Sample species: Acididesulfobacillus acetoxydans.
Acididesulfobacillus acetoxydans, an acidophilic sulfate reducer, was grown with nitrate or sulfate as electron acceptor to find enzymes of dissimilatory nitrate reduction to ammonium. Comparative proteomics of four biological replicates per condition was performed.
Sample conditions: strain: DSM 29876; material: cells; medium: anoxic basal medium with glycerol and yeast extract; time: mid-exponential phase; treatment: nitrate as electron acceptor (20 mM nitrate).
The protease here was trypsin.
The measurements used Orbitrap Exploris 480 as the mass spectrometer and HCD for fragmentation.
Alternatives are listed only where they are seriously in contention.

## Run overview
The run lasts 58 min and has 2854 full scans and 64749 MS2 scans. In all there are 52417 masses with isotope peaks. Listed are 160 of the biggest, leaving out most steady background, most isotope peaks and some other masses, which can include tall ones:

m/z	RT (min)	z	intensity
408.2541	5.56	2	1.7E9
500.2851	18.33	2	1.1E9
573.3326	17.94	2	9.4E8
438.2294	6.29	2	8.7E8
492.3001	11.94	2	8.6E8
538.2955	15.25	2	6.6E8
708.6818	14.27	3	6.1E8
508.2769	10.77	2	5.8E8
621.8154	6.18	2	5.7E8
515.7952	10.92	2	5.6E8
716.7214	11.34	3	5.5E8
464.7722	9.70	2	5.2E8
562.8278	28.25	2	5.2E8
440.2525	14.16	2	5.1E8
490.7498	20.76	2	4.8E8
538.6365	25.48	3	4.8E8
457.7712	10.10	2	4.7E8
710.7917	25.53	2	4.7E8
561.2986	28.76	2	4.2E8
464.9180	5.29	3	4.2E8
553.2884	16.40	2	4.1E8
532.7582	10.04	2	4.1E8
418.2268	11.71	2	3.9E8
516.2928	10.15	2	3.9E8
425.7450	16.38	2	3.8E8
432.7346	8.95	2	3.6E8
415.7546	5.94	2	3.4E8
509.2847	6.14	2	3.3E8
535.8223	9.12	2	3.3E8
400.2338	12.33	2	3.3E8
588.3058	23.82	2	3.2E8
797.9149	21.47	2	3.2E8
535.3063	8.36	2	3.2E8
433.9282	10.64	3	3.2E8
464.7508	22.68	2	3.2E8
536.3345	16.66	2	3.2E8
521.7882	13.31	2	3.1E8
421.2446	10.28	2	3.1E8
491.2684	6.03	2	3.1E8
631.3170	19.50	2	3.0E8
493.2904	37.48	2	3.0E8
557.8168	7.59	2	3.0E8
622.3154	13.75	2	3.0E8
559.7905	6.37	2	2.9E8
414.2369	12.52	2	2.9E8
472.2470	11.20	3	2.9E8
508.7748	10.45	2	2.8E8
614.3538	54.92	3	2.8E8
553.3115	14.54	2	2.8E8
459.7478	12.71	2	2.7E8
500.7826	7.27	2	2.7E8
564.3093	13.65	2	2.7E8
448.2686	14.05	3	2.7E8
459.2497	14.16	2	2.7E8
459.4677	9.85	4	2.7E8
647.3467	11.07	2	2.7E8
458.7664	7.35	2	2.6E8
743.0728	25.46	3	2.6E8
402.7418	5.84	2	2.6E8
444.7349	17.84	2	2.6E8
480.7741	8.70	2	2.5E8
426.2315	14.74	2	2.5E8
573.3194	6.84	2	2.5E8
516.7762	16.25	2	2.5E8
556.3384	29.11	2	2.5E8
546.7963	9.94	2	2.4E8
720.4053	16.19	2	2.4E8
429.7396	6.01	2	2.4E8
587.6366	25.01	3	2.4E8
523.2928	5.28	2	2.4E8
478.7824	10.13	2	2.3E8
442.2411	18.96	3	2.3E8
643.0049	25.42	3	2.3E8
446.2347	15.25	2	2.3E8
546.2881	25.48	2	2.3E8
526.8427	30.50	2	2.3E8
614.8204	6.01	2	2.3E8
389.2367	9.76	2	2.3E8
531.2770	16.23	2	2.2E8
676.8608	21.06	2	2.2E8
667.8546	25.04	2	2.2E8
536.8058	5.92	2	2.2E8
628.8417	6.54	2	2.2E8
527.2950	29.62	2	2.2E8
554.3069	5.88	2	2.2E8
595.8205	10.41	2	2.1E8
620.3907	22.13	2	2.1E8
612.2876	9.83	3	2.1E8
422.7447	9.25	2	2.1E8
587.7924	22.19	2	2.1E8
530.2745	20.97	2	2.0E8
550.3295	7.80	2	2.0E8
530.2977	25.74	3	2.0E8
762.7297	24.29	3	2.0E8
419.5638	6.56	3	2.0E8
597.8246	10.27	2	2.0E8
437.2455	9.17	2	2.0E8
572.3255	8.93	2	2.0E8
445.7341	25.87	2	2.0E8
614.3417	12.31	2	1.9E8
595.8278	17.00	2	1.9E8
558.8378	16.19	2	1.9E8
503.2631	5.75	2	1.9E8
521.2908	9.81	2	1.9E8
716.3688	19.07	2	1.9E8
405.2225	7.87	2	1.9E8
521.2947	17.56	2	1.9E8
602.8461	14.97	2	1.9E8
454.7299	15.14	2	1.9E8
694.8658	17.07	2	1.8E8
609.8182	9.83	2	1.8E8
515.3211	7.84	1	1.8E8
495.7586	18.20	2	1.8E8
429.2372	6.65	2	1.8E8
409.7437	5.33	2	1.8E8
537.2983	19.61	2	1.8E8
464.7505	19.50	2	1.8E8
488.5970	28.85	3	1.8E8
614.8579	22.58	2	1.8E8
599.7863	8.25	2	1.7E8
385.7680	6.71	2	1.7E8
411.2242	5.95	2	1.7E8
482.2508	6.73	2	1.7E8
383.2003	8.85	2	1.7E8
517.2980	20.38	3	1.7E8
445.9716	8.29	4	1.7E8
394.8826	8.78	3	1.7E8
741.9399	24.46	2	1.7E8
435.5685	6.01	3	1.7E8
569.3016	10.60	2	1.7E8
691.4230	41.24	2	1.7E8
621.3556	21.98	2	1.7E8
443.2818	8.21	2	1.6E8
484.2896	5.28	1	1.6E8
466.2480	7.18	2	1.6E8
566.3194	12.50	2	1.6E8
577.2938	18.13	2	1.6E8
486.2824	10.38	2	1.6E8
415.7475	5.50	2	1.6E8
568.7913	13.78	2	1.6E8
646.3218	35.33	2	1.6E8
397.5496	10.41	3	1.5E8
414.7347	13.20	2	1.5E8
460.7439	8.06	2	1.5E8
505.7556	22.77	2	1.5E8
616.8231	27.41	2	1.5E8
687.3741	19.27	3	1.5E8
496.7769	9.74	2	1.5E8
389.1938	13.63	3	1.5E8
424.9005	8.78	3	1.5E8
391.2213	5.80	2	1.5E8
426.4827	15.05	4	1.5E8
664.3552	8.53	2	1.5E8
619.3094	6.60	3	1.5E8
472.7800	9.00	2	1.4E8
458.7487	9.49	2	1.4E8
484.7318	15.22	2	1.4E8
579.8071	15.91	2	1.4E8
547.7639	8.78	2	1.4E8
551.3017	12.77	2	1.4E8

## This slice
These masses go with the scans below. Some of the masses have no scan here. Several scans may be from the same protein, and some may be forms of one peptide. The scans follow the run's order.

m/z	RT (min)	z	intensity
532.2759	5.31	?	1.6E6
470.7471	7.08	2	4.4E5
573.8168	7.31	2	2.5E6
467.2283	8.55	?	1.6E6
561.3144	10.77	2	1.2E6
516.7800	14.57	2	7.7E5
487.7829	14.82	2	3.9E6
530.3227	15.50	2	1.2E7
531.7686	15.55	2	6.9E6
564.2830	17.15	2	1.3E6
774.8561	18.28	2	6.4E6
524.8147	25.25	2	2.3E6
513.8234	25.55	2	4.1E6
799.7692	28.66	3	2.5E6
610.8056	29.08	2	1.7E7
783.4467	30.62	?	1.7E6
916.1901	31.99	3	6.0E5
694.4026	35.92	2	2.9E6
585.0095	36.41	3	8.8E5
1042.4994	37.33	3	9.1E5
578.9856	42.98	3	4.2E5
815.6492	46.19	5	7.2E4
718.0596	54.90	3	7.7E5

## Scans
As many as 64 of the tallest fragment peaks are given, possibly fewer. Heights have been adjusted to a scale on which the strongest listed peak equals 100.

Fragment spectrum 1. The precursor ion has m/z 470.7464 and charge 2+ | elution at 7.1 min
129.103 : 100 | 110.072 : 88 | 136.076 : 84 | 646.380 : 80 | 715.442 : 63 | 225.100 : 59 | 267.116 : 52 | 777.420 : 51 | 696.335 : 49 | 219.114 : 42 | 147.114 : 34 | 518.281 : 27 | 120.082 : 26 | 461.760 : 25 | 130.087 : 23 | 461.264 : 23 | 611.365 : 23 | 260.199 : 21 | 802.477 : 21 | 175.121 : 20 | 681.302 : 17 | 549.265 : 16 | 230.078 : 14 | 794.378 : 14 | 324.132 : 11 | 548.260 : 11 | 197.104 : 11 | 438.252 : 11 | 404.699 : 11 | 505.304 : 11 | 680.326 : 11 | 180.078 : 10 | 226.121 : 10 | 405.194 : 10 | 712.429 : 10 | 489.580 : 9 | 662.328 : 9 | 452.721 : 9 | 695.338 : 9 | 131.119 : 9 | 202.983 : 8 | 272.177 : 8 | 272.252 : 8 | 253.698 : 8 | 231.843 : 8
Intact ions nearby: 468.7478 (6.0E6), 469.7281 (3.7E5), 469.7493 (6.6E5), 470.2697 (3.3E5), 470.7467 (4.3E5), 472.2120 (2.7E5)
Plausible peptides: {"YMKEELK": "almost certain"}
Source protein: Rhamnose ABC transporter, rhamnose-binding protein (DEACI_1981, A0A8S0Y2X0)
Interpreted peaks: [(129.103, "y1-H2O"), (130.087, "y1-NH3"), (136.076, "immonium Y"), (147.114, "y1"), (260.199, "y2"), (267.116, "a2"), (405.194, "b3-H2O"), (518.281, "y4"), (646.380, "y5"), (681.302, "b5"), (777.420, "y6"), (794.378, "b6")]

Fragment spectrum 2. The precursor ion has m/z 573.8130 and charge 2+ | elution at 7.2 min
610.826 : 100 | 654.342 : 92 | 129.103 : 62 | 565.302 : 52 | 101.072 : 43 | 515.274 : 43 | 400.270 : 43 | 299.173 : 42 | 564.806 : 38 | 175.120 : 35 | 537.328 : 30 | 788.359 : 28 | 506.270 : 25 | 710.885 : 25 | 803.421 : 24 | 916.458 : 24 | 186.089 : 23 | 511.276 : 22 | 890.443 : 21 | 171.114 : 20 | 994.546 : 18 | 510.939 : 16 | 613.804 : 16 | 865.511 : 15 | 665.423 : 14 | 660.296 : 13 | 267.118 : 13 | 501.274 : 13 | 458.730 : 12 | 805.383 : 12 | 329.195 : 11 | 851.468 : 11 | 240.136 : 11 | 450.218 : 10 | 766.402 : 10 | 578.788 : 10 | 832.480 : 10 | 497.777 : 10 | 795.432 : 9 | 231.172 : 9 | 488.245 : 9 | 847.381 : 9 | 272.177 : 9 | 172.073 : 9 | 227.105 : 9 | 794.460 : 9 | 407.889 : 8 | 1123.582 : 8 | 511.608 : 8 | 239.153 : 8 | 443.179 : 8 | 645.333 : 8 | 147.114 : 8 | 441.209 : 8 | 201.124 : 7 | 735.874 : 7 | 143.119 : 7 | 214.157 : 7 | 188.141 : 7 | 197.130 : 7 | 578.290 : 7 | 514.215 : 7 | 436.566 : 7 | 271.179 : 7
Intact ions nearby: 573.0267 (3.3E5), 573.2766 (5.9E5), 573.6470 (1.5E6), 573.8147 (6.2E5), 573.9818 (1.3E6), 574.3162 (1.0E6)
Plausible peptides: {"TGSREEQKLV": "highly likely"}
Source protein: HTH ArsR-type DNA-binding domain protein (DEACI_0593, A0A8S0WG07)
Interpreted peaks: [(101.072, "immonium Q"), (231.172, "y2"), (450.218, "b8-NH3++"), (458.730, "b8++"), (506.270, "b9-H2O++"), (515.274, "b9++"), (564.806, "precursor-H2O++"), (565.302, "precursor-NH3++"), (660.296, "b6"), (788.359, "b7"), (916.458, "b8")]
Likely also present: LGQISPEEAEKHPKR (3+, m/z 573.65): b2 171.114, y1 175.120, b3 299.173, y3 400.270, y4 537.328, y5 665.423, y7 865.511, y8 994.546

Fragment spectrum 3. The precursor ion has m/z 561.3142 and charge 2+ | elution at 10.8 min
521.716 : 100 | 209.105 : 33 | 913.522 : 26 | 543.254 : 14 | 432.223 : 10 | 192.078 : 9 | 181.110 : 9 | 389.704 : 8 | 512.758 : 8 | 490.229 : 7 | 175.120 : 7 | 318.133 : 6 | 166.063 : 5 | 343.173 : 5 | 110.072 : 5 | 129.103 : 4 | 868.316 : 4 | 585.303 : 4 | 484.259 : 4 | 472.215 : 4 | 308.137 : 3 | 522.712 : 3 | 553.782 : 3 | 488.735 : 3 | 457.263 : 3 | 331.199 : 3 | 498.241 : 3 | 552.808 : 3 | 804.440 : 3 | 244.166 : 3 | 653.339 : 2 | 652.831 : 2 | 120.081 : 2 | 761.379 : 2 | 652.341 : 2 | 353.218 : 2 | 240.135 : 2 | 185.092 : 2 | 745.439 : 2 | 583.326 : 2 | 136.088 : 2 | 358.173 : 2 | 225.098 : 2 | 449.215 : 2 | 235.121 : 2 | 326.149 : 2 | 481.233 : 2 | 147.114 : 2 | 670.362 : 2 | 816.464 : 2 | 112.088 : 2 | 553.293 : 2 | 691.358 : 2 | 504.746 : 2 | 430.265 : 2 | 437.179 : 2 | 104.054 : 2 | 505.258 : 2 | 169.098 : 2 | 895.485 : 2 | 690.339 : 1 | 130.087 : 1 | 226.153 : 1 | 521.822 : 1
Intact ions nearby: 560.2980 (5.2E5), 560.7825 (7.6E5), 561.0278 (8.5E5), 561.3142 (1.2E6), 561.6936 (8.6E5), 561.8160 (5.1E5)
Plausible peptides: unidentified

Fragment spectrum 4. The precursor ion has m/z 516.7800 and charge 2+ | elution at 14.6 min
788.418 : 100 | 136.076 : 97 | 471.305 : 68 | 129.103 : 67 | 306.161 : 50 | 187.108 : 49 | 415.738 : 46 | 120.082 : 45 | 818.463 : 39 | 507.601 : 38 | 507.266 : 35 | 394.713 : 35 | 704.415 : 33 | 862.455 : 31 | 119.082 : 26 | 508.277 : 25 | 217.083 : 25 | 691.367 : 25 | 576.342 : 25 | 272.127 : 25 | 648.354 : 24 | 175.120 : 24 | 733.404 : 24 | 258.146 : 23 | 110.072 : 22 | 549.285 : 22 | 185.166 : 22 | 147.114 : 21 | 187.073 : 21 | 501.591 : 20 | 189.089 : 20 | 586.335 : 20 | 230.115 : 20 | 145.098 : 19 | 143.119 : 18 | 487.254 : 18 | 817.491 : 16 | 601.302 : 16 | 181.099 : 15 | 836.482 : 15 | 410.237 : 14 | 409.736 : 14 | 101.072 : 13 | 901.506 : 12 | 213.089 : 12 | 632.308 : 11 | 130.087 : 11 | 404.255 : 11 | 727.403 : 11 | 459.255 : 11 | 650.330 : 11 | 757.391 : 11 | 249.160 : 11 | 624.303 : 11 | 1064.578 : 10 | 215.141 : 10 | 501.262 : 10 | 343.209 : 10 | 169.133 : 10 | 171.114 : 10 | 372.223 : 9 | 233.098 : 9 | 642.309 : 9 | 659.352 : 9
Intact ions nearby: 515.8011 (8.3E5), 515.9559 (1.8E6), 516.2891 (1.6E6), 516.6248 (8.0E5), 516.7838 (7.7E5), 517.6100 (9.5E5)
Plausible peptides: {"DVGLVKDMR": "almost certain"}
Source protein: HTH ArsR-type DNA-binding domain protein (DEACI_0593, A0A8S0WG07)
Interpreted peaks: [(175.120, "y1"), (187.108, "a2"), (272.127, "b3"), (306.161, "y2"), (409.736, "y7++"), (410.237, "y7++ M+1"), (549.285, "y4"), (648.354, "y5"), (727.403, "b7"), (818.463, "y7")]
Likely also present: TQSGIYLPDTAKEK (3+, m/z 517.61): y1 147.114, b2 230.115, y3 404.255, b5 487.254, y5 576.342, y6 691.367, y7 788.418, y8 901.506

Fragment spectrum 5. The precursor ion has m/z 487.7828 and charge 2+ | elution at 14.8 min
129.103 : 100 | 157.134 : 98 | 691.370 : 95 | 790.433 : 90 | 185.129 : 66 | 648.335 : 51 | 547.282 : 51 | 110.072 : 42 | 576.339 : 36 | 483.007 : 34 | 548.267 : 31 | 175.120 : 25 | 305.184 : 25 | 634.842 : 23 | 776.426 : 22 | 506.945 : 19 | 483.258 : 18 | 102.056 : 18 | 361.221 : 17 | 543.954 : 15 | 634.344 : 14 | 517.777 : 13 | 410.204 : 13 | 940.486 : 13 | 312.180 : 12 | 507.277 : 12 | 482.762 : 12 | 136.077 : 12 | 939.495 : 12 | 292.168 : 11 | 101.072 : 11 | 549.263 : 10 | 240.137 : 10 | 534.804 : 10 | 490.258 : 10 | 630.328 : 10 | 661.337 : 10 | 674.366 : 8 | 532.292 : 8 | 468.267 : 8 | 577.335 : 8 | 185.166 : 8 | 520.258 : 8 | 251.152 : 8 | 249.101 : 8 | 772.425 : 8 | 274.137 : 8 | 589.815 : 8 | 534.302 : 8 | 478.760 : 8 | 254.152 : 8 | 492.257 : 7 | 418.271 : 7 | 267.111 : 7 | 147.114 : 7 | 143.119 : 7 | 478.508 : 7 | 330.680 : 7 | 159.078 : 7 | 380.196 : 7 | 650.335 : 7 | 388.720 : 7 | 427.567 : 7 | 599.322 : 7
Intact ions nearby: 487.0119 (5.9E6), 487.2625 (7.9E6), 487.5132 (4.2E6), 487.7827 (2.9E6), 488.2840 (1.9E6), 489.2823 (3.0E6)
Plausible peptides: {"ALVDGTITGK": "almost certain"}
Source protein: Rhamnose ABC transporter, rhamnose-binding protein (DEACI_1981, A0A8S0Y2X0)
Interpreted peaks: [(129.103, "y1-H2O"), (147.114, "y1"), (157.134, "a2"), (185.129, "b2"), (305.184, "y3"), (418.271, "y4"), (576.339, "y6"), (691.370, "y7"), (772.425, "y8-H2O"), (790.433, "y8")]
Likely also present: QGLEHLAEKYKTGESVR (4+, m/z 487.01): y1 175.120, y3 361.221, y6 648.335, y7 776.426, y8 939.495

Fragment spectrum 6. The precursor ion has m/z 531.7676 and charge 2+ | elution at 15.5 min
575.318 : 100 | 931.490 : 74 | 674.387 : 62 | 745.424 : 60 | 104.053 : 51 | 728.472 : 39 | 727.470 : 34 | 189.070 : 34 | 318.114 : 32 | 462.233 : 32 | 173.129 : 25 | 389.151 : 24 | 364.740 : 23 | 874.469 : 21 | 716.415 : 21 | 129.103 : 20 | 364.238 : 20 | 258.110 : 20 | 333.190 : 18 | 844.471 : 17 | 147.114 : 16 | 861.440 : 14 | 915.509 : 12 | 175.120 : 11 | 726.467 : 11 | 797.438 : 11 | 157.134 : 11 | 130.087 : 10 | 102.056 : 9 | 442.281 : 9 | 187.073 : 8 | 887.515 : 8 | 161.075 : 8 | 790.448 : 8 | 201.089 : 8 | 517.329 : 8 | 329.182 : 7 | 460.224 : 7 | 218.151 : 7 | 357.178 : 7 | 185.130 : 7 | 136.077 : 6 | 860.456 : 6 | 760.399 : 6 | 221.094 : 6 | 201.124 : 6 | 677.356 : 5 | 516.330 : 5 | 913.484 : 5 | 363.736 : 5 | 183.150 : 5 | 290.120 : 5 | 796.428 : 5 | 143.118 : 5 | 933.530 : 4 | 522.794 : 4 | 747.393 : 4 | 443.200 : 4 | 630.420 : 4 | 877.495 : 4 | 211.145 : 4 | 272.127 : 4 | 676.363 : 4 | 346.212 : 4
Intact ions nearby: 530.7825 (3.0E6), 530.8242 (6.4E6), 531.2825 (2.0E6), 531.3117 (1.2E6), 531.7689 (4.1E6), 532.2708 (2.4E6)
Plausible peptides: {"MGEAVLESAR": "almost certain"}
Source protein: UPF0210 protein DEACI_1811 (DEACI_1811, A0A8S0W2Z5)
Interpreted peaks: [(102.056, "immonium E"), (104.053, "immonium M"), (161.075, "a2"), (175.120, "y1"), (187.073, "int GE"), (189.070, "b2"), (201.089, "int EA"), (258.110, "int GEA"), (290.120, "a3"), (318.114, "b3"), (329.182, "y6-NH3++"), (333.190, "y3"), (357.178, "int GEAV"), (389.151, "b4"), (462.233, "y4"), (575.318, "y5"), (674.387, "y6"), (745.424, "y7"), (874.469, "y8"), (913.484, "y9-H2O"), (931.490, "y9")]

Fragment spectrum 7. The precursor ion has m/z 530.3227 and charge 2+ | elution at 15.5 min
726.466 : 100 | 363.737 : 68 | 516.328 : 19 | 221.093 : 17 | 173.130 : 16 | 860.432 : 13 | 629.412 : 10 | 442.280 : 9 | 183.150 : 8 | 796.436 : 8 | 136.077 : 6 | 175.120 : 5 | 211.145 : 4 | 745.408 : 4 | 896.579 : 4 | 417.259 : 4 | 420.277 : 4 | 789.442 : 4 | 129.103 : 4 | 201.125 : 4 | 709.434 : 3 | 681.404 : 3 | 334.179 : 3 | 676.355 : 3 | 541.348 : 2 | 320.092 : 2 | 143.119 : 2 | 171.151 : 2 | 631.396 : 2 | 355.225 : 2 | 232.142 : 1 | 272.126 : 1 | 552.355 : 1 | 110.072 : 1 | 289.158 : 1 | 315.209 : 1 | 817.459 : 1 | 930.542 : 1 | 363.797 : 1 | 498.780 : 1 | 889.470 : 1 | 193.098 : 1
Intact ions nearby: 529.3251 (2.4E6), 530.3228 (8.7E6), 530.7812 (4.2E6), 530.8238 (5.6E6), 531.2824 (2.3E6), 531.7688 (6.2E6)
Plausible peptides: {"YGIPIVNKR": "almost certain"}
Source protein: UPF0210 protein DEACI_1811 (DEACI_1811, A0A8S0W2Z5)
Interpreted peaks: [(136.077, "immonium Y"), (175.120, "y1"), (183.150, "int IP-CO"), (193.098, "a2"), (211.145, "int IP"), (221.093, "b2"), (315.209, "y5++"), (334.179, "b3"), (355.225, "y6-NH3++"), (363.737, "y6++"), (417.259, "y3"), (420.277, "y7++"), (516.328, "y4"), (552.355, "int PIVNK"), (629.412, "y5"), (709.434, "y6-NH3"), (726.466, "y6"), (896.579, "y8")]
Likely also present: SIDGM(ox)VPIGR (2+, m/z 530.78): b2 201.125, y2 232.142, y4 442.280, y5 541.348, y7 745.408, y8 860.432

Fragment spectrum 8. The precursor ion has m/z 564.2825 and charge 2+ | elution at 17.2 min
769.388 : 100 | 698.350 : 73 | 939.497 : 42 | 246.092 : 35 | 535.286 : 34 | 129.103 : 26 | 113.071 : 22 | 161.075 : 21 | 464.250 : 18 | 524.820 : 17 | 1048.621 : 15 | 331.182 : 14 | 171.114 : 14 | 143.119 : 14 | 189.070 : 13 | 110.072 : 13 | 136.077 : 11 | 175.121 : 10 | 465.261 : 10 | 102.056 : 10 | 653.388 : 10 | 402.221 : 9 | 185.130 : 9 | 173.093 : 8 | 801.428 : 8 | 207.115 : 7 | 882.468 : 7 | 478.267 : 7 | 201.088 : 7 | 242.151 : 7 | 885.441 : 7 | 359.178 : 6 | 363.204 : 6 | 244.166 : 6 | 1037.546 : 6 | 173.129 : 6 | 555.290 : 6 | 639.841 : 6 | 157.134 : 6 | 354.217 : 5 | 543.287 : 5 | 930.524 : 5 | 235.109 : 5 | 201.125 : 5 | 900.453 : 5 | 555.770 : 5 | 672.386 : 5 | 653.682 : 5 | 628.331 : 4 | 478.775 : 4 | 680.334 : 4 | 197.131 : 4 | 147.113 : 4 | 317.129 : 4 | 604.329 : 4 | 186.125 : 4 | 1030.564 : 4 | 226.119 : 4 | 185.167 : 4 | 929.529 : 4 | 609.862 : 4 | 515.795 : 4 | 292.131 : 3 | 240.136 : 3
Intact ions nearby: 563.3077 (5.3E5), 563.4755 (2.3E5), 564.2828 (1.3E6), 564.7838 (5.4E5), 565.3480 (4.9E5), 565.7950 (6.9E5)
Plausible peptides: {"GMGLAYATSTR": "almost certain"}
Source protein: Aldehyde ferredoxin oxidoreductase (DEACI_2789, A0A8S0W5Q3)
Interpreted peaks: [(136.077, "immonium Y"), (143.119, "int GL-CO"), (157.134, "int LA-CO"), (161.075, "a2"), (171.114, "int GL"), (173.093, "int AT"), (175.121, "y1"), (185.130, "int LA"), (189.070, "b2"), (207.115, "int AY-CO"), (235.109, "int AY"), (242.151, "int GLA"), (246.092, "b3"), (331.182, "a4"), (359.178, "b4"), (363.204, "y3"), (464.250, "y4"), (535.286, "y5"), (555.770, "precursor-NH3++"), (680.334, "y6-H2O"), (698.350, "y6"), (769.388, "y7"), (882.468, "y8"), (939.497, "y9")]

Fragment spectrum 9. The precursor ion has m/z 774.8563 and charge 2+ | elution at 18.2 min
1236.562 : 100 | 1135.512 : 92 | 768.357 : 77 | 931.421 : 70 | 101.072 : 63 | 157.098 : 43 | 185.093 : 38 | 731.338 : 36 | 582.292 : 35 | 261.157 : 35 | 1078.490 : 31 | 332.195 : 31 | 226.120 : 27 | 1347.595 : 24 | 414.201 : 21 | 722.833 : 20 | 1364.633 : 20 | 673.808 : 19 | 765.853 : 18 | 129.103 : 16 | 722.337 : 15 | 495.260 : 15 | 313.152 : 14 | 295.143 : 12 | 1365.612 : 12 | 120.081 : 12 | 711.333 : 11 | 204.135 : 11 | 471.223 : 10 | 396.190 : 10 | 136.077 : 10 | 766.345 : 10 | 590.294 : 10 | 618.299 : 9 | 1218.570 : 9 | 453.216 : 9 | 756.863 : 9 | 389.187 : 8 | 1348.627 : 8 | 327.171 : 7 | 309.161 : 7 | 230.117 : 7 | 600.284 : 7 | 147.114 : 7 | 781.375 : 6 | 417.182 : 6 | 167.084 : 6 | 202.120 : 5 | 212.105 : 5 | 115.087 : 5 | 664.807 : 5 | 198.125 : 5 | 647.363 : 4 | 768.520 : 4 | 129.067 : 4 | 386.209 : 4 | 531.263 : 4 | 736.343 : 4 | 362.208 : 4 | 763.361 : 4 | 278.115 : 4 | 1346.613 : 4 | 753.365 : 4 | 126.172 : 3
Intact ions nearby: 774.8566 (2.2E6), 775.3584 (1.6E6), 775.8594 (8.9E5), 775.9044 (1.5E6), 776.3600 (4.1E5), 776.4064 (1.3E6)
Plausible peptides: {"SPQTGFYGESYAGGK": "almost certain"}
Source protein: Aldehyde ferredoxin oxidoreductase (DEACI_2789, A0A8S0W5Q3)
Interpreted peaks: [(101.072, "immonium Q"), (120.081, "immonium F"), (129.067, "int AG"), (129.103, "y1-H2O"), (136.077, "immonium Y"), (147.114, "y1"), (157.098, "a2"), (167.084, "b2-H2O"), (185.093, "b2"), (198.125, "int PQ-CO"), (204.135, "y2"), (226.120, "int PQ"), (261.157, "y3"), (295.143, "b3-H2O"), (313.152, "b3"), (332.195, "y4"), (396.190, "b4-H2O"), (414.201, "b4"), (453.216, "b5-H2O"), (471.223, "b5"), (495.260, "y5"), (531.263, "int PQTGF"), (582.292, "y6"), (600.284, "b6-H2O"), (673.808, "y13-H2O++"), (711.333, "y7"), (722.337, "y14-H2O++"), (722.833, "y14-NH3++"), (731.338, "y14++"), (765.853, "precursor-H2O++"), (766.345, "precursor-NH3++"), (768.357, "y8"), (931.421, "y9"), (1078.490, "y10"), (1135.512, "y11"), (1236.562, "y12"), (1346.613, "y13-H2O"), (1347.595, "y13-NH3")]

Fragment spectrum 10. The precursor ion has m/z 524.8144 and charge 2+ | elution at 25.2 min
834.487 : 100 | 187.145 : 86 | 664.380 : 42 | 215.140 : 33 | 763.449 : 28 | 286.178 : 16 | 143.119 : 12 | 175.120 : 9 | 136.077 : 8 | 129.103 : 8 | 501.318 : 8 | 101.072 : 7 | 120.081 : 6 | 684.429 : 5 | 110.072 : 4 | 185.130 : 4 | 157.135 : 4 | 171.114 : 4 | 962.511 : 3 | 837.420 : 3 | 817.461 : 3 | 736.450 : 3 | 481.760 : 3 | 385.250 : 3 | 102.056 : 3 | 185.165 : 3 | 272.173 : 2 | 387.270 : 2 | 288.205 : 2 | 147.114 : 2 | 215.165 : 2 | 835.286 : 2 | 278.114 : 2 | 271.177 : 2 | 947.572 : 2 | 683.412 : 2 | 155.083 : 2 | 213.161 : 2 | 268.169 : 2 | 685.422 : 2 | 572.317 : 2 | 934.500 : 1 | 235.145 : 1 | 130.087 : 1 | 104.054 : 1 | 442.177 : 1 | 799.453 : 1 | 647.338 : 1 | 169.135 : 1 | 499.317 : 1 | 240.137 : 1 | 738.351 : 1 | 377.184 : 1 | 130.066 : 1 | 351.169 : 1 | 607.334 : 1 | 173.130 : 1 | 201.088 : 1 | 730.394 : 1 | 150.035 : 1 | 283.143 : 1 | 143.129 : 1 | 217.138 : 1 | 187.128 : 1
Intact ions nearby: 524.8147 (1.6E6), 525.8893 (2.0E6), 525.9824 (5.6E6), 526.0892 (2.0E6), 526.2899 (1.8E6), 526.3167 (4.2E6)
Plausible peptides: {"TLAVYNVIR": "almost certain"}
Source protein: Homoserine dehydrogenase (DEACI_0775, A0A8S0WYT0)
Interpreted peaks: [(136.077, "immonium Y"), (143.119, "int AV-CO"), (157.135, "int LA-CO"), (171.114, "int AV"), (175.120, "y1"), (185.130, "int LA"), (185.165, "int VI-CO"), (187.145, "a2"), (213.161, "int VI"), (215.140, "b2"), (268.169, "b3-H2O"), (271.177, "y2-NH3"), (278.114, "int YN"), (286.178, "b3"), (288.205, "y2"), (377.184, "int VYN"), (385.250, "b4"), (387.270, "y3"), (501.318, "y4"), (664.380, "y5"), (763.449, "y6"), (817.461, "y7-NH3"), (834.487, "y7"), (947.572, "y8")]

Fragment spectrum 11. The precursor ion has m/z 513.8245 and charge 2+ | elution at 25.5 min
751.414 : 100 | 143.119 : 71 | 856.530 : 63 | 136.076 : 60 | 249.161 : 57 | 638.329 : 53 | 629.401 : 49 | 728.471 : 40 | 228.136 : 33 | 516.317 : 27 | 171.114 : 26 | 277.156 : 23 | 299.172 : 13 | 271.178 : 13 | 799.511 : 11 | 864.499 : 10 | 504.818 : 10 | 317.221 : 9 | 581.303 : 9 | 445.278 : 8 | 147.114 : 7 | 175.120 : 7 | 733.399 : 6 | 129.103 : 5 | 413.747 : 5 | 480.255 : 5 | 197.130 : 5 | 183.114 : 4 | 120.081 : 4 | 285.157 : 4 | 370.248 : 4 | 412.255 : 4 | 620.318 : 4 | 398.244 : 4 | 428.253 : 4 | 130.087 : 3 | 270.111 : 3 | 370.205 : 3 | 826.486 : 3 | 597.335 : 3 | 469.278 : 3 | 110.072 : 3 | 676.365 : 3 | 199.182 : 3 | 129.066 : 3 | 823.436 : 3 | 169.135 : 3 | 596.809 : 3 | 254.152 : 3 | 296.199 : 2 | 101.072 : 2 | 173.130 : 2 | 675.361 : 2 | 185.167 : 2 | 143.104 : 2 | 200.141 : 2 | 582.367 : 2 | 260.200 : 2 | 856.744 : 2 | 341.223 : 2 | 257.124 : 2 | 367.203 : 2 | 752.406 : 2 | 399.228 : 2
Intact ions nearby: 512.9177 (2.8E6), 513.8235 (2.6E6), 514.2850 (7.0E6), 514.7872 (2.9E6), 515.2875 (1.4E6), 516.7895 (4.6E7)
Plausible peptides: {"GLGAVLAQGIK": "almost certain"}
Source protein: Aldehyde ferredoxin oxidoreductase (DEACI_2789, A0A8S0W5Q3)
Interpreted peaks: [(101.072, "immonium Q"), (129.066, "int GA"), (129.103, "y1-H2O"), (130.087, "y1-NH3"), (143.119, "a2"), (147.114, "y1"), (171.114, "b2"), (200.141, "a3"), (228.136, "b3"), (257.124, "int AQG"), (260.200, "y2"), (271.178, "a4"), (299.172, "b4"), (317.221, "y3"), (341.223, "int LGAV"), (370.248, "a5"), (398.244, "b5"), (412.255, "int VLAQ"), (428.253, "y4-NH3"), (445.278, "y4"), (504.818, "precursor-H2O++"), (516.317, "y5"), (582.367, "b7"), (629.401, "y6"), (728.471, "y7"), (799.511, "y8"), (856.530, "y9")]

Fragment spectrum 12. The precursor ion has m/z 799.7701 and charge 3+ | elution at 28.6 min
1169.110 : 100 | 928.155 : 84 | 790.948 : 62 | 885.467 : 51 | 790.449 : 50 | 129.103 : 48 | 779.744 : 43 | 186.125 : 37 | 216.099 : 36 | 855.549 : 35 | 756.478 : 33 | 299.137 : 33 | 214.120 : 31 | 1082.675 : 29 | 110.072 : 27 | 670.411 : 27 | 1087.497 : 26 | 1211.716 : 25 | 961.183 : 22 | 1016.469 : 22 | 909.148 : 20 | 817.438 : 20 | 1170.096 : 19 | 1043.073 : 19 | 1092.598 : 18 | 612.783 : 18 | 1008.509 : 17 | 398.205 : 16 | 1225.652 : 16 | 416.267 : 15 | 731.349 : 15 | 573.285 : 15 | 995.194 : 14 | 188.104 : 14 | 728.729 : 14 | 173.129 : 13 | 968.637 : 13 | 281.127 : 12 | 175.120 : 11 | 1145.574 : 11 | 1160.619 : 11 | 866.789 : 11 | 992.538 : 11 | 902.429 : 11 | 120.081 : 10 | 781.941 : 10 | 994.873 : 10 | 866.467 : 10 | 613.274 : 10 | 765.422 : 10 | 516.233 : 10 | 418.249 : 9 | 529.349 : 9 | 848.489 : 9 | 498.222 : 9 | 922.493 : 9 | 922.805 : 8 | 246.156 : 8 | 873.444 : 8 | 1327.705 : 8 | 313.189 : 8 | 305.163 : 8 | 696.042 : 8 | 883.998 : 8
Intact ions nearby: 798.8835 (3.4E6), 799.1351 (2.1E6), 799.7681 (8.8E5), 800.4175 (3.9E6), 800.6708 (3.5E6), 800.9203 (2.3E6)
Plausible peptides: {"NVVTANKDLLALHGEELFNTAK": "about even"}
Source protein: Homoserine dehydrogenase (DEACI_0775, A0A8S0WYT0), if the peptide is right
Interpreted peaks: [(110.072, "immonium H"), (120.081, "immonium F"), (129.103, "y1-H2O"), (186.125, "a2"), (214.120, "b2"), (313.189, "b3"), (573.285, "y10++"), (728.729, "y20+++"), (992.538, "y18++"), (1008.509, "y9"), (1043.073, "y19++"), (1092.598, "y20++"), (1145.574, "y10")]
Likely also present: EEKENLVNLIAVAR (2+, m/z 799.46): y1 175.120, y4 416.267, b4 516.233, y5 529.349, y7 756.478, y8 855.549, y9 968.637, y10 1082.675, y11 1211.716

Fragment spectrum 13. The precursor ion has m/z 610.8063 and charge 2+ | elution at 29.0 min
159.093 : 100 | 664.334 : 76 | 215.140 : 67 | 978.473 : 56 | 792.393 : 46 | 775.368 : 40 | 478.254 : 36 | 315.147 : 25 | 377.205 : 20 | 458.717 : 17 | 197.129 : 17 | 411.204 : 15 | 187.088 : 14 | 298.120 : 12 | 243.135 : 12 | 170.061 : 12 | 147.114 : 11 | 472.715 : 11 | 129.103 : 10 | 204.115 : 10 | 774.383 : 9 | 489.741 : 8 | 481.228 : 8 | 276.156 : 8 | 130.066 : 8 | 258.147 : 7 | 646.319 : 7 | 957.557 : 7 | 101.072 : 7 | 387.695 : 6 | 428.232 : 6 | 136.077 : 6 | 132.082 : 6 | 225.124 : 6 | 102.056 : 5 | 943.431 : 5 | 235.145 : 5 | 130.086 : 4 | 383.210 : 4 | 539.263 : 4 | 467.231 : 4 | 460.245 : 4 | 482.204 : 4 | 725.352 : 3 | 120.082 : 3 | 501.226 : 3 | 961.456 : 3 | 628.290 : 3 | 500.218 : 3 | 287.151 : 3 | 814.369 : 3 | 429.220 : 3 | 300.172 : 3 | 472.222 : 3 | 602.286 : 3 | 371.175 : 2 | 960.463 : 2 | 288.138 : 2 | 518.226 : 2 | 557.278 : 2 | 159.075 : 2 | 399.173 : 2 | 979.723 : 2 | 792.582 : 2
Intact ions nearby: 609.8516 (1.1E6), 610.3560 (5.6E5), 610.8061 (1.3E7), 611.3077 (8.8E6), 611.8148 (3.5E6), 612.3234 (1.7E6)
Plausible peptides: {"ELWQWTTEK": "almost certain"}
Source protein: Formiminotransferase-cyclodeaminase protein (DEACI_2511, A0A8S0WZR2)
Interpreted peaks: [(101.072, "immonium Q"), (102.056, "a1"), (129.103, "y1-H2O"), (130.086, "y1-NH3"), (147.114, "y1"), (159.093, "immonium W"), (215.140, "a2"), (225.124, "b2-H2O"), (243.135, "b2"), (258.147, "y2-H2O"), (276.156, "y2"), (287.151, "int WQ-CO"), (288.138, "int WT"), (300.172, "int LW"), (315.147, "int WQ"), (377.205, "y3"), (387.695, "y6-H2O++"), (411.204, "b3-H2O"), (428.232, "int LWQ"), (429.220, "b3"), (460.245, "y4-H2O"), (478.254, "y4"), (481.228, "y7-NH3++"), (489.741, "y7++"), (501.226, "int WQW"), (518.226, "int WTTE"), (539.263, "b4-H2O"), (557.278, "b4"), (602.286, "precursor-NH3++"), (646.319, "y5-H2O"), (664.334, "y5"), (725.352, "b5-H2O"), (774.383, "y6-H2O"), (775.368, "y6-NH3"), (792.393, "y6"), (960.463, "y7-H2O"), (961.456, "y7-NH3"), (978.473, "y7")]

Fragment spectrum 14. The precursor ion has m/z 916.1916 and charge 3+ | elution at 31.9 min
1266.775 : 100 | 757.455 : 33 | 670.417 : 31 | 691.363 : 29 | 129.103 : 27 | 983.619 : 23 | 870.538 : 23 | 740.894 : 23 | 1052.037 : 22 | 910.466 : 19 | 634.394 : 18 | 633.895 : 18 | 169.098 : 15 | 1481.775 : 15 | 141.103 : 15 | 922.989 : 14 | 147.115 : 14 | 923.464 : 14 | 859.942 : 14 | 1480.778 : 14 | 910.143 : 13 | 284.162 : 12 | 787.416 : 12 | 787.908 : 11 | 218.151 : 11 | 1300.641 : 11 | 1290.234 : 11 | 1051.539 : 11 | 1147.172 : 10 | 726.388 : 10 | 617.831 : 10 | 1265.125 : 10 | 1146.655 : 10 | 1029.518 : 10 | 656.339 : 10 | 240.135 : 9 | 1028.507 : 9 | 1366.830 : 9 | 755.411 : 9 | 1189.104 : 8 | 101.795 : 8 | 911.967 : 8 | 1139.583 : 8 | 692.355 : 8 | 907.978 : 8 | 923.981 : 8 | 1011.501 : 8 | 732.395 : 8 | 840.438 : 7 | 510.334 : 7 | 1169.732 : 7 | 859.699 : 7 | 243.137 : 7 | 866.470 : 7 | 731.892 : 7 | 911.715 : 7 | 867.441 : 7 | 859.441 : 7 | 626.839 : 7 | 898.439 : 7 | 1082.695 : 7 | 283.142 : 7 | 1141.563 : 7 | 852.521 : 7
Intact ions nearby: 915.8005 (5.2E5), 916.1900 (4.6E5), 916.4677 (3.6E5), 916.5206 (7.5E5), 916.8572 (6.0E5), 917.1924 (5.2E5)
Plausible peptides: {"APATNGTINNGKIEVPSVLLSPVVVEK": "almost certain"}
Source protein: D-xylose-binding periplasmic protein (DEACI_2805, A0A8S0XCH0)
Interpreted peaks: [(129.103, "y1-H2O"), (141.103, "a2"), (147.115, "y1"), (169.098, "b2"), (240.135, "b3"), (243.137, "int IE"), (284.162, "int VPS"), (510.334, "int PSVLL"), (617.831, "b13-H2O++"), (626.839, "b13++"), (633.895, "y12++"), (634.394, "y12++ M+1"), (670.417, "y6"), (691.363, "b14++"), (726.388, "b8"), (731.892, "b15-H2O++"), (732.395, "b15-NH3++"), (740.894, "b15++"), (757.455, "y7"), (840.438, "b9"), (852.521, "y8-H2O"), (870.538, "y8"), (983.619, "y9"), (1011.501, "b11"), (1082.695, "y10"), (1139.583, "b12"), (1146.655, "y22++"), (1169.732, "y11"), (1266.775, "y12"), (1480.778, "b15"), (1481.775, "b15 M+1")]

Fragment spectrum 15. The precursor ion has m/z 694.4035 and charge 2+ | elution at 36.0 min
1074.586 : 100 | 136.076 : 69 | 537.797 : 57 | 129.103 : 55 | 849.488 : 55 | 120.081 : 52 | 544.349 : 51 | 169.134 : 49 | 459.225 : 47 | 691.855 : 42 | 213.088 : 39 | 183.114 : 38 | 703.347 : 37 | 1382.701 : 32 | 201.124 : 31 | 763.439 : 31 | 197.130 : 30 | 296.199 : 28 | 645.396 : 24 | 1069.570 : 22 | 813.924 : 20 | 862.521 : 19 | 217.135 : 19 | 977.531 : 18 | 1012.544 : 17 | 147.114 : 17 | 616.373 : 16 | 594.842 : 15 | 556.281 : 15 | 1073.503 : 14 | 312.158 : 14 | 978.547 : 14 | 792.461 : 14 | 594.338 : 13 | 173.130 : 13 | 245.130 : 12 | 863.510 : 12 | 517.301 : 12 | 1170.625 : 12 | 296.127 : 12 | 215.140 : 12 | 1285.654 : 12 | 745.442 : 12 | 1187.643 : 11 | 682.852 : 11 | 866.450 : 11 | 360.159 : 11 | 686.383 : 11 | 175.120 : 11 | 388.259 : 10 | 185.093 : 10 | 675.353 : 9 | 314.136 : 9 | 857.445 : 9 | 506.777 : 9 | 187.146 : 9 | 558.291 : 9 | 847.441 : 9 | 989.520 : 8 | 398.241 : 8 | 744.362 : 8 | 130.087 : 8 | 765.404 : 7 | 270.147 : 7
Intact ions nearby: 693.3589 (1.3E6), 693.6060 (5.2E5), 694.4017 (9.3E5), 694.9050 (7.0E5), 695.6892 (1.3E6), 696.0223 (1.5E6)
Plausible peptides: {"VTLPDVFVEGIAK": "almost certain"}
Source protein: Homoserine dehydrogenase (DEACI_0775, A0A8S0WYT0)
Interpreted peaks: [(120.081, "immonium F"), (129.103, "y1-H2O"), (130.087, "y1-NH3"), (147.114, "y1"), (173.130, "a2"), (183.114, "b2-H2O"), (201.124, "b2"), (296.199, "b3-H2O"), (312.158, "int PDV"), (388.259, "y4"), (459.225, "int PDVF"), (517.301, "y5"), (537.797, "y10++"), (558.291, "int PDVFV"), (594.338, "y11++"), (594.842, "y11++ M+1"), (616.373, "y6"), (763.439, "y7"), (977.531, "y9"), (1074.586, "y10")]

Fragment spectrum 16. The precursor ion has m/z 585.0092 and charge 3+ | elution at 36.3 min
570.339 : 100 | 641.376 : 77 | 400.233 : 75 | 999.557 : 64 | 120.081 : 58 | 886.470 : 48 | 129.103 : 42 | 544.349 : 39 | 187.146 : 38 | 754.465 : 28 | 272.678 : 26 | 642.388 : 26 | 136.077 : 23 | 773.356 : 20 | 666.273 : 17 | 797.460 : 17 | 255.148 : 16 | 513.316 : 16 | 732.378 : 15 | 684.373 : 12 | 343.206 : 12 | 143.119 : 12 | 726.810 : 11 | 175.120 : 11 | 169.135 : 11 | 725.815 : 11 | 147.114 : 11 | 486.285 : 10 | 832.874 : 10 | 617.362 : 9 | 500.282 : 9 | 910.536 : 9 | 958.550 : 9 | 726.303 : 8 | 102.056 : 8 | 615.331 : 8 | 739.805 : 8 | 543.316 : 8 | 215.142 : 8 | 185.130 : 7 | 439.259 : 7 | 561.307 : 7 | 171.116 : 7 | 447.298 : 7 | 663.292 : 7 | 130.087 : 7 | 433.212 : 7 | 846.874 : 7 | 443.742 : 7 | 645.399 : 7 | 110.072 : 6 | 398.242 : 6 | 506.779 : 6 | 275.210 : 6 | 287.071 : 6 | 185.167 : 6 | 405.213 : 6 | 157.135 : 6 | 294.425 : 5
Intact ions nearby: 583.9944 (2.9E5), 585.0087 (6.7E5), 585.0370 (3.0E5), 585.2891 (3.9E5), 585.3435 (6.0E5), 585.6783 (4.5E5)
Plausible peptides: {"IGDFKPDLLLAGLGAPR": "almost certain"}
Source protein: N-acetylglucosaminyldiphosphoundecaprenol N-acetyl-beta-D-mannosaminyltransferase (DEACI_0345, A0A8S0W1Q4)
Interpreted peaks: [(120.081, "immonium F"), (143.119, "a2"), (157.135, "int LA-CO"), (171.116, "b2"), (175.120, "y1"), (185.130, "int LA"), (255.148, "y2-NH3"), (343.206, "y3"), (400.233, "y4"), (405.213, "a4"), (433.212, "b4"), (439.259, "int PDLL"), (443.742, "b8++"), (500.282, "b9++"), (513.316, "y5"), (561.307, "b5"), (570.339, "y6"), (641.376, "y7"), (754.465, "y8"), (886.470, "b8"), (999.557, "b9")]

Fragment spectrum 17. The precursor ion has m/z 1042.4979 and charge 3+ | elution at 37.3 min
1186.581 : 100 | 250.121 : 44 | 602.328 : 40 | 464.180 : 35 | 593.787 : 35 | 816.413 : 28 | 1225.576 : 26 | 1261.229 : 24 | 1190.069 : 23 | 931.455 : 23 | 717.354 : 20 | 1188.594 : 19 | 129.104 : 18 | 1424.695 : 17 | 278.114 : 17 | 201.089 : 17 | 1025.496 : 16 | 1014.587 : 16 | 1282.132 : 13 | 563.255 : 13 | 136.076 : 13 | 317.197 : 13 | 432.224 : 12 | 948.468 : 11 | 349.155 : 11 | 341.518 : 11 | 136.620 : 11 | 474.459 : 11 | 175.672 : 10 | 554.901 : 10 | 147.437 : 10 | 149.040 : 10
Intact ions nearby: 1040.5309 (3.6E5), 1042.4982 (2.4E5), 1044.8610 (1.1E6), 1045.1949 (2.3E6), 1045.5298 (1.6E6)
Plausible peptides: {"NYADVLAEAQ(deam)KLGYAESDPSADVDGLDAAR": "highly likely"}
Source protein: Homoserine dehydrogenase (DEACI_0775, A0A8S0WYT0)
Interpreted peaks: [(136.076, "immonium Y"), (201.089, "int AE"), (250.121, "a2"), (278.114, "b2"), (317.197, "y3"), (349.155, "b3"), (432.224, "y4"), (464.180, "b4"), (563.255, "b5"), (593.787, "y12++"), (602.328, "y6"), (717.354, "y7"), (816.413, "y8"), (931.455, "y9"), (1025.496, "y20++"), (1186.581, "y12"), (1190.069, "y23++"), (1225.576, "y24++"), (1282.132, "y25++"), (1424.695, "y28++")]

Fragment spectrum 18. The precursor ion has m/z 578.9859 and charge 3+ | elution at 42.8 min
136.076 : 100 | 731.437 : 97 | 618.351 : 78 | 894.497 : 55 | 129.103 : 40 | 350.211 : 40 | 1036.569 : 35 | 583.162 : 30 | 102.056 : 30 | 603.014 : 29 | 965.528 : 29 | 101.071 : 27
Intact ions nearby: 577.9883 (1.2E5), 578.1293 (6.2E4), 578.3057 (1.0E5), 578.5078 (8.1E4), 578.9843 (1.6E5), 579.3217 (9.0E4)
Plausible peptides: {"GAISDVGVAAYLAESALK": "highly likely"}
Source protein: Formiminotransferase-cyclodeaminase protein (DEACI_2511, A0A8S0WZR2)
Interpreted peaks: [(101.071, "a2"), (102.056, "immonium E"), (129.103, "y1-H2O"), (136.076, "immonium Y"), (618.351, "y6"), (731.437, "y7"), (894.497, "y8"), (965.528, "y9"), (1036.569, "y10")]

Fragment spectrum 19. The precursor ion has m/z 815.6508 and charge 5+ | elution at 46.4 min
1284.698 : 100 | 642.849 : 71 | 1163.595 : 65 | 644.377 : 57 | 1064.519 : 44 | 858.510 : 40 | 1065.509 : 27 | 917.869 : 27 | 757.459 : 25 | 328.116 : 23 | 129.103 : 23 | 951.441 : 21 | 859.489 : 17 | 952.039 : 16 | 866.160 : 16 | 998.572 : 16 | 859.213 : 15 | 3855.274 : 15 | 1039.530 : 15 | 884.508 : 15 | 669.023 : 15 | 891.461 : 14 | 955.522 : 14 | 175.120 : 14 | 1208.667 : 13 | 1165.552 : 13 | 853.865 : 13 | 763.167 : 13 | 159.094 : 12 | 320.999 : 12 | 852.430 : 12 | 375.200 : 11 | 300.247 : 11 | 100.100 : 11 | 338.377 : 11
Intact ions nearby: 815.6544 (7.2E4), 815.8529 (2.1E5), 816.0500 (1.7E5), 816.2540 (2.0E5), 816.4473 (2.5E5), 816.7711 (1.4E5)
Plausible peptides: not identified

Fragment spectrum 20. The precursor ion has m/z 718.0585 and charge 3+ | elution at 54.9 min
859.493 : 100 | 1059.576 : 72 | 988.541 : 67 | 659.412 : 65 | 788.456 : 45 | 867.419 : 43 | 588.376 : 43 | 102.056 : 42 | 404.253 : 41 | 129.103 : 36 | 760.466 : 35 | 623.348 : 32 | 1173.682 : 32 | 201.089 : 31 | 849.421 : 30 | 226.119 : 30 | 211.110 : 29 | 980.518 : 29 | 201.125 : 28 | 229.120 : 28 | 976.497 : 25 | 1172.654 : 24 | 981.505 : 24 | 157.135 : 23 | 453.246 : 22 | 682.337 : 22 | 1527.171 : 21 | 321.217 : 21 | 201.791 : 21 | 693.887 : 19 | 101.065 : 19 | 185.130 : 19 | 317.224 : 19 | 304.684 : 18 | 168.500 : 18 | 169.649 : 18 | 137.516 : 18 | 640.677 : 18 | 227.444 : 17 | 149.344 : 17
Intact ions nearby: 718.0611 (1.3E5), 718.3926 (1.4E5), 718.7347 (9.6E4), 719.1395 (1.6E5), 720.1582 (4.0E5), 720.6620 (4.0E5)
Plausible peptides: {"EVEPQVQGILAEAEAALSGLK": "almost certain"}
Source protein: Formiminotransferase-cyclodeaminase protein (DEACI_2511, A0A8S0WZR2)
Interpreted peaks: [(102.056, "a1"), (129.103, "y1-H2O"), (157.135, "int LA-CO"), (185.130, "int LA"), (201.089, "int AE"), (201.125, "a2"), (211.110, "b2-H2O"), (226.119, "int PQ"), (229.120, "b2"), (317.224, "y3"), (404.253, "y4"), (453.246, "int PQVQ"), (588.376, "y6"), (659.412, "y7"), (788.456, "y8"), (849.421, "b8-H2O"), (859.493, "y9"), (867.419, "b8"), (980.518, "b9"), (988.541, "y10"), (1059.576, "y11"), (1172.654, "y12")]

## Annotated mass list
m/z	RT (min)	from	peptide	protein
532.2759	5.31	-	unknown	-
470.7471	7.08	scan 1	YMKEELK	Rhamnose ABC transporter, rhamnose-binding protein (A0A8S0Y2X0)
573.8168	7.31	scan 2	TGSREEQKLV	HTH ArsR-type DNA-binding domain protein (A0A8S0WG07)
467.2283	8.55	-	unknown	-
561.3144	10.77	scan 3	unknown	-
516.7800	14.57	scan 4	DVGLVKDMR	HTH ArsR-type DNA-binding domain protein (A0A8S0WG07)
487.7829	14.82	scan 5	ALVDGTITGK	Rhamnose ABC transporter, rhamnose-binding protein (A0A8S0Y2X0)
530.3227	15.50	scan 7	YGIPIVNKR	UPF0210 protein DEACI_1811 (A0A8S0W2Z5)
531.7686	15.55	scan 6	MGEAVLESAR	UPF0210 protein DEACI_1811 (A0A8S0W2Z5)
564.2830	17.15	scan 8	GMGLAYATSTR	Aldehyde ferredoxin oxidoreductase (A0A8S0W5Q3)
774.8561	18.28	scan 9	SPQTGFYGESYAGGK	Aldehyde ferredoxin oxidoreductase (A0A8S0W5Q3)
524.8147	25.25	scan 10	TLAVYNVIR	Homoserine dehydrogenase (A0A8S0WYT0)
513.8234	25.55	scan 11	GLGAVLAQGIK	Aldehyde ferredoxin oxidoreductase (A0A8S0W5Q3)
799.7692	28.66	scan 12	NVVTANKDLLALHGEELFNTAK (uncertain)	Homoserine dehydrogenase (A0A8S0WYT0), if the peptide is right
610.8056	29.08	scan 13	ELWQWTTEK	Formiminotransferase-cyclodeaminase protein (A0A8S0WZR2)
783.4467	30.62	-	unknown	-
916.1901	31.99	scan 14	APATNGTINNGKIEVPSVLLSPVVVEK	D-xylose-binding periplasmic protein (A0A8S0XCH0)
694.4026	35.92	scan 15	VTLPDVFVEGIAK	Homoserine dehydrogenase (A0A8S0WYT0)
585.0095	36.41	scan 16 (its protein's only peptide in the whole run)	IGDFKPDLLLAGLGAPR	N-acetylglucosaminyldiphosphoundecaprenol N-acetyl-beta-D-mannosaminyltransferase (A0A8S0W1Q4) (rests on one peptide)
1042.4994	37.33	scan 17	NYADVLAEAQ(deam)KLGYAESDPSADVDGLDAAR	Homoserine dehydrogenase (A0A8S0WYT0)
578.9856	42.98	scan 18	GAISDVGVAAYLAESALK	Formiminotransferase-cyclodeaminase protein (A0A8S0WZR2)
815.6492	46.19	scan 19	unknown	-
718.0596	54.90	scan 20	EVEPQVQGILAEAEAALSGLK	Formiminotransferase-cyclodeaminase protein (A0A8S0WZR2)

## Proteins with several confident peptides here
- Scans 1 and 5: 2 peptides of Rhamnose ABC transporter, rhamnose-binding protein (DEACI_1981, A0A8S0Y2X0). These scans cover residues 191-197 and 301-310 of its 355 residues.
- Scans 2 and 4: 2 peptides of HTH ArsR-type DNA-binding domain protein (DEACI_0593, A0A8S0WG07). These scans cover residues 64-72 and 125-134 of its 134 residues.
- Scans 6 and 7: 2 peptides of UPF0210 protein DEACI_1811 (DEACI_1811, A0A8S0W2Z5). These scans cover residues 70-78 and 168-177 of its 455 residues.
- Scans 8, 9 and 11: 3 peptides of Aldehyde ferredoxin oxidoreductase (DEACI_2789, A0A8S0W5Q3). These scans cover residues 100-114, 407-417 and 447-457 of its 612 residues.
- Scans 10, 15 and 17: 3 peptides of Homoserine dehydrogenase (DEACI_0775, A0A8S0WYT0). These scans cover residues 174-203, 217-229 and 416-424 of its 429 residues. Scan 12 may belong here too.
- Scans 13, 18 and 20: 3 peptides of Formiminotransferase-cyclodeaminase protein (DEACI_2511, A0A8S0WZR2). These scans cover residues 5-13, 57-77 and 146-163 of its 211 residues.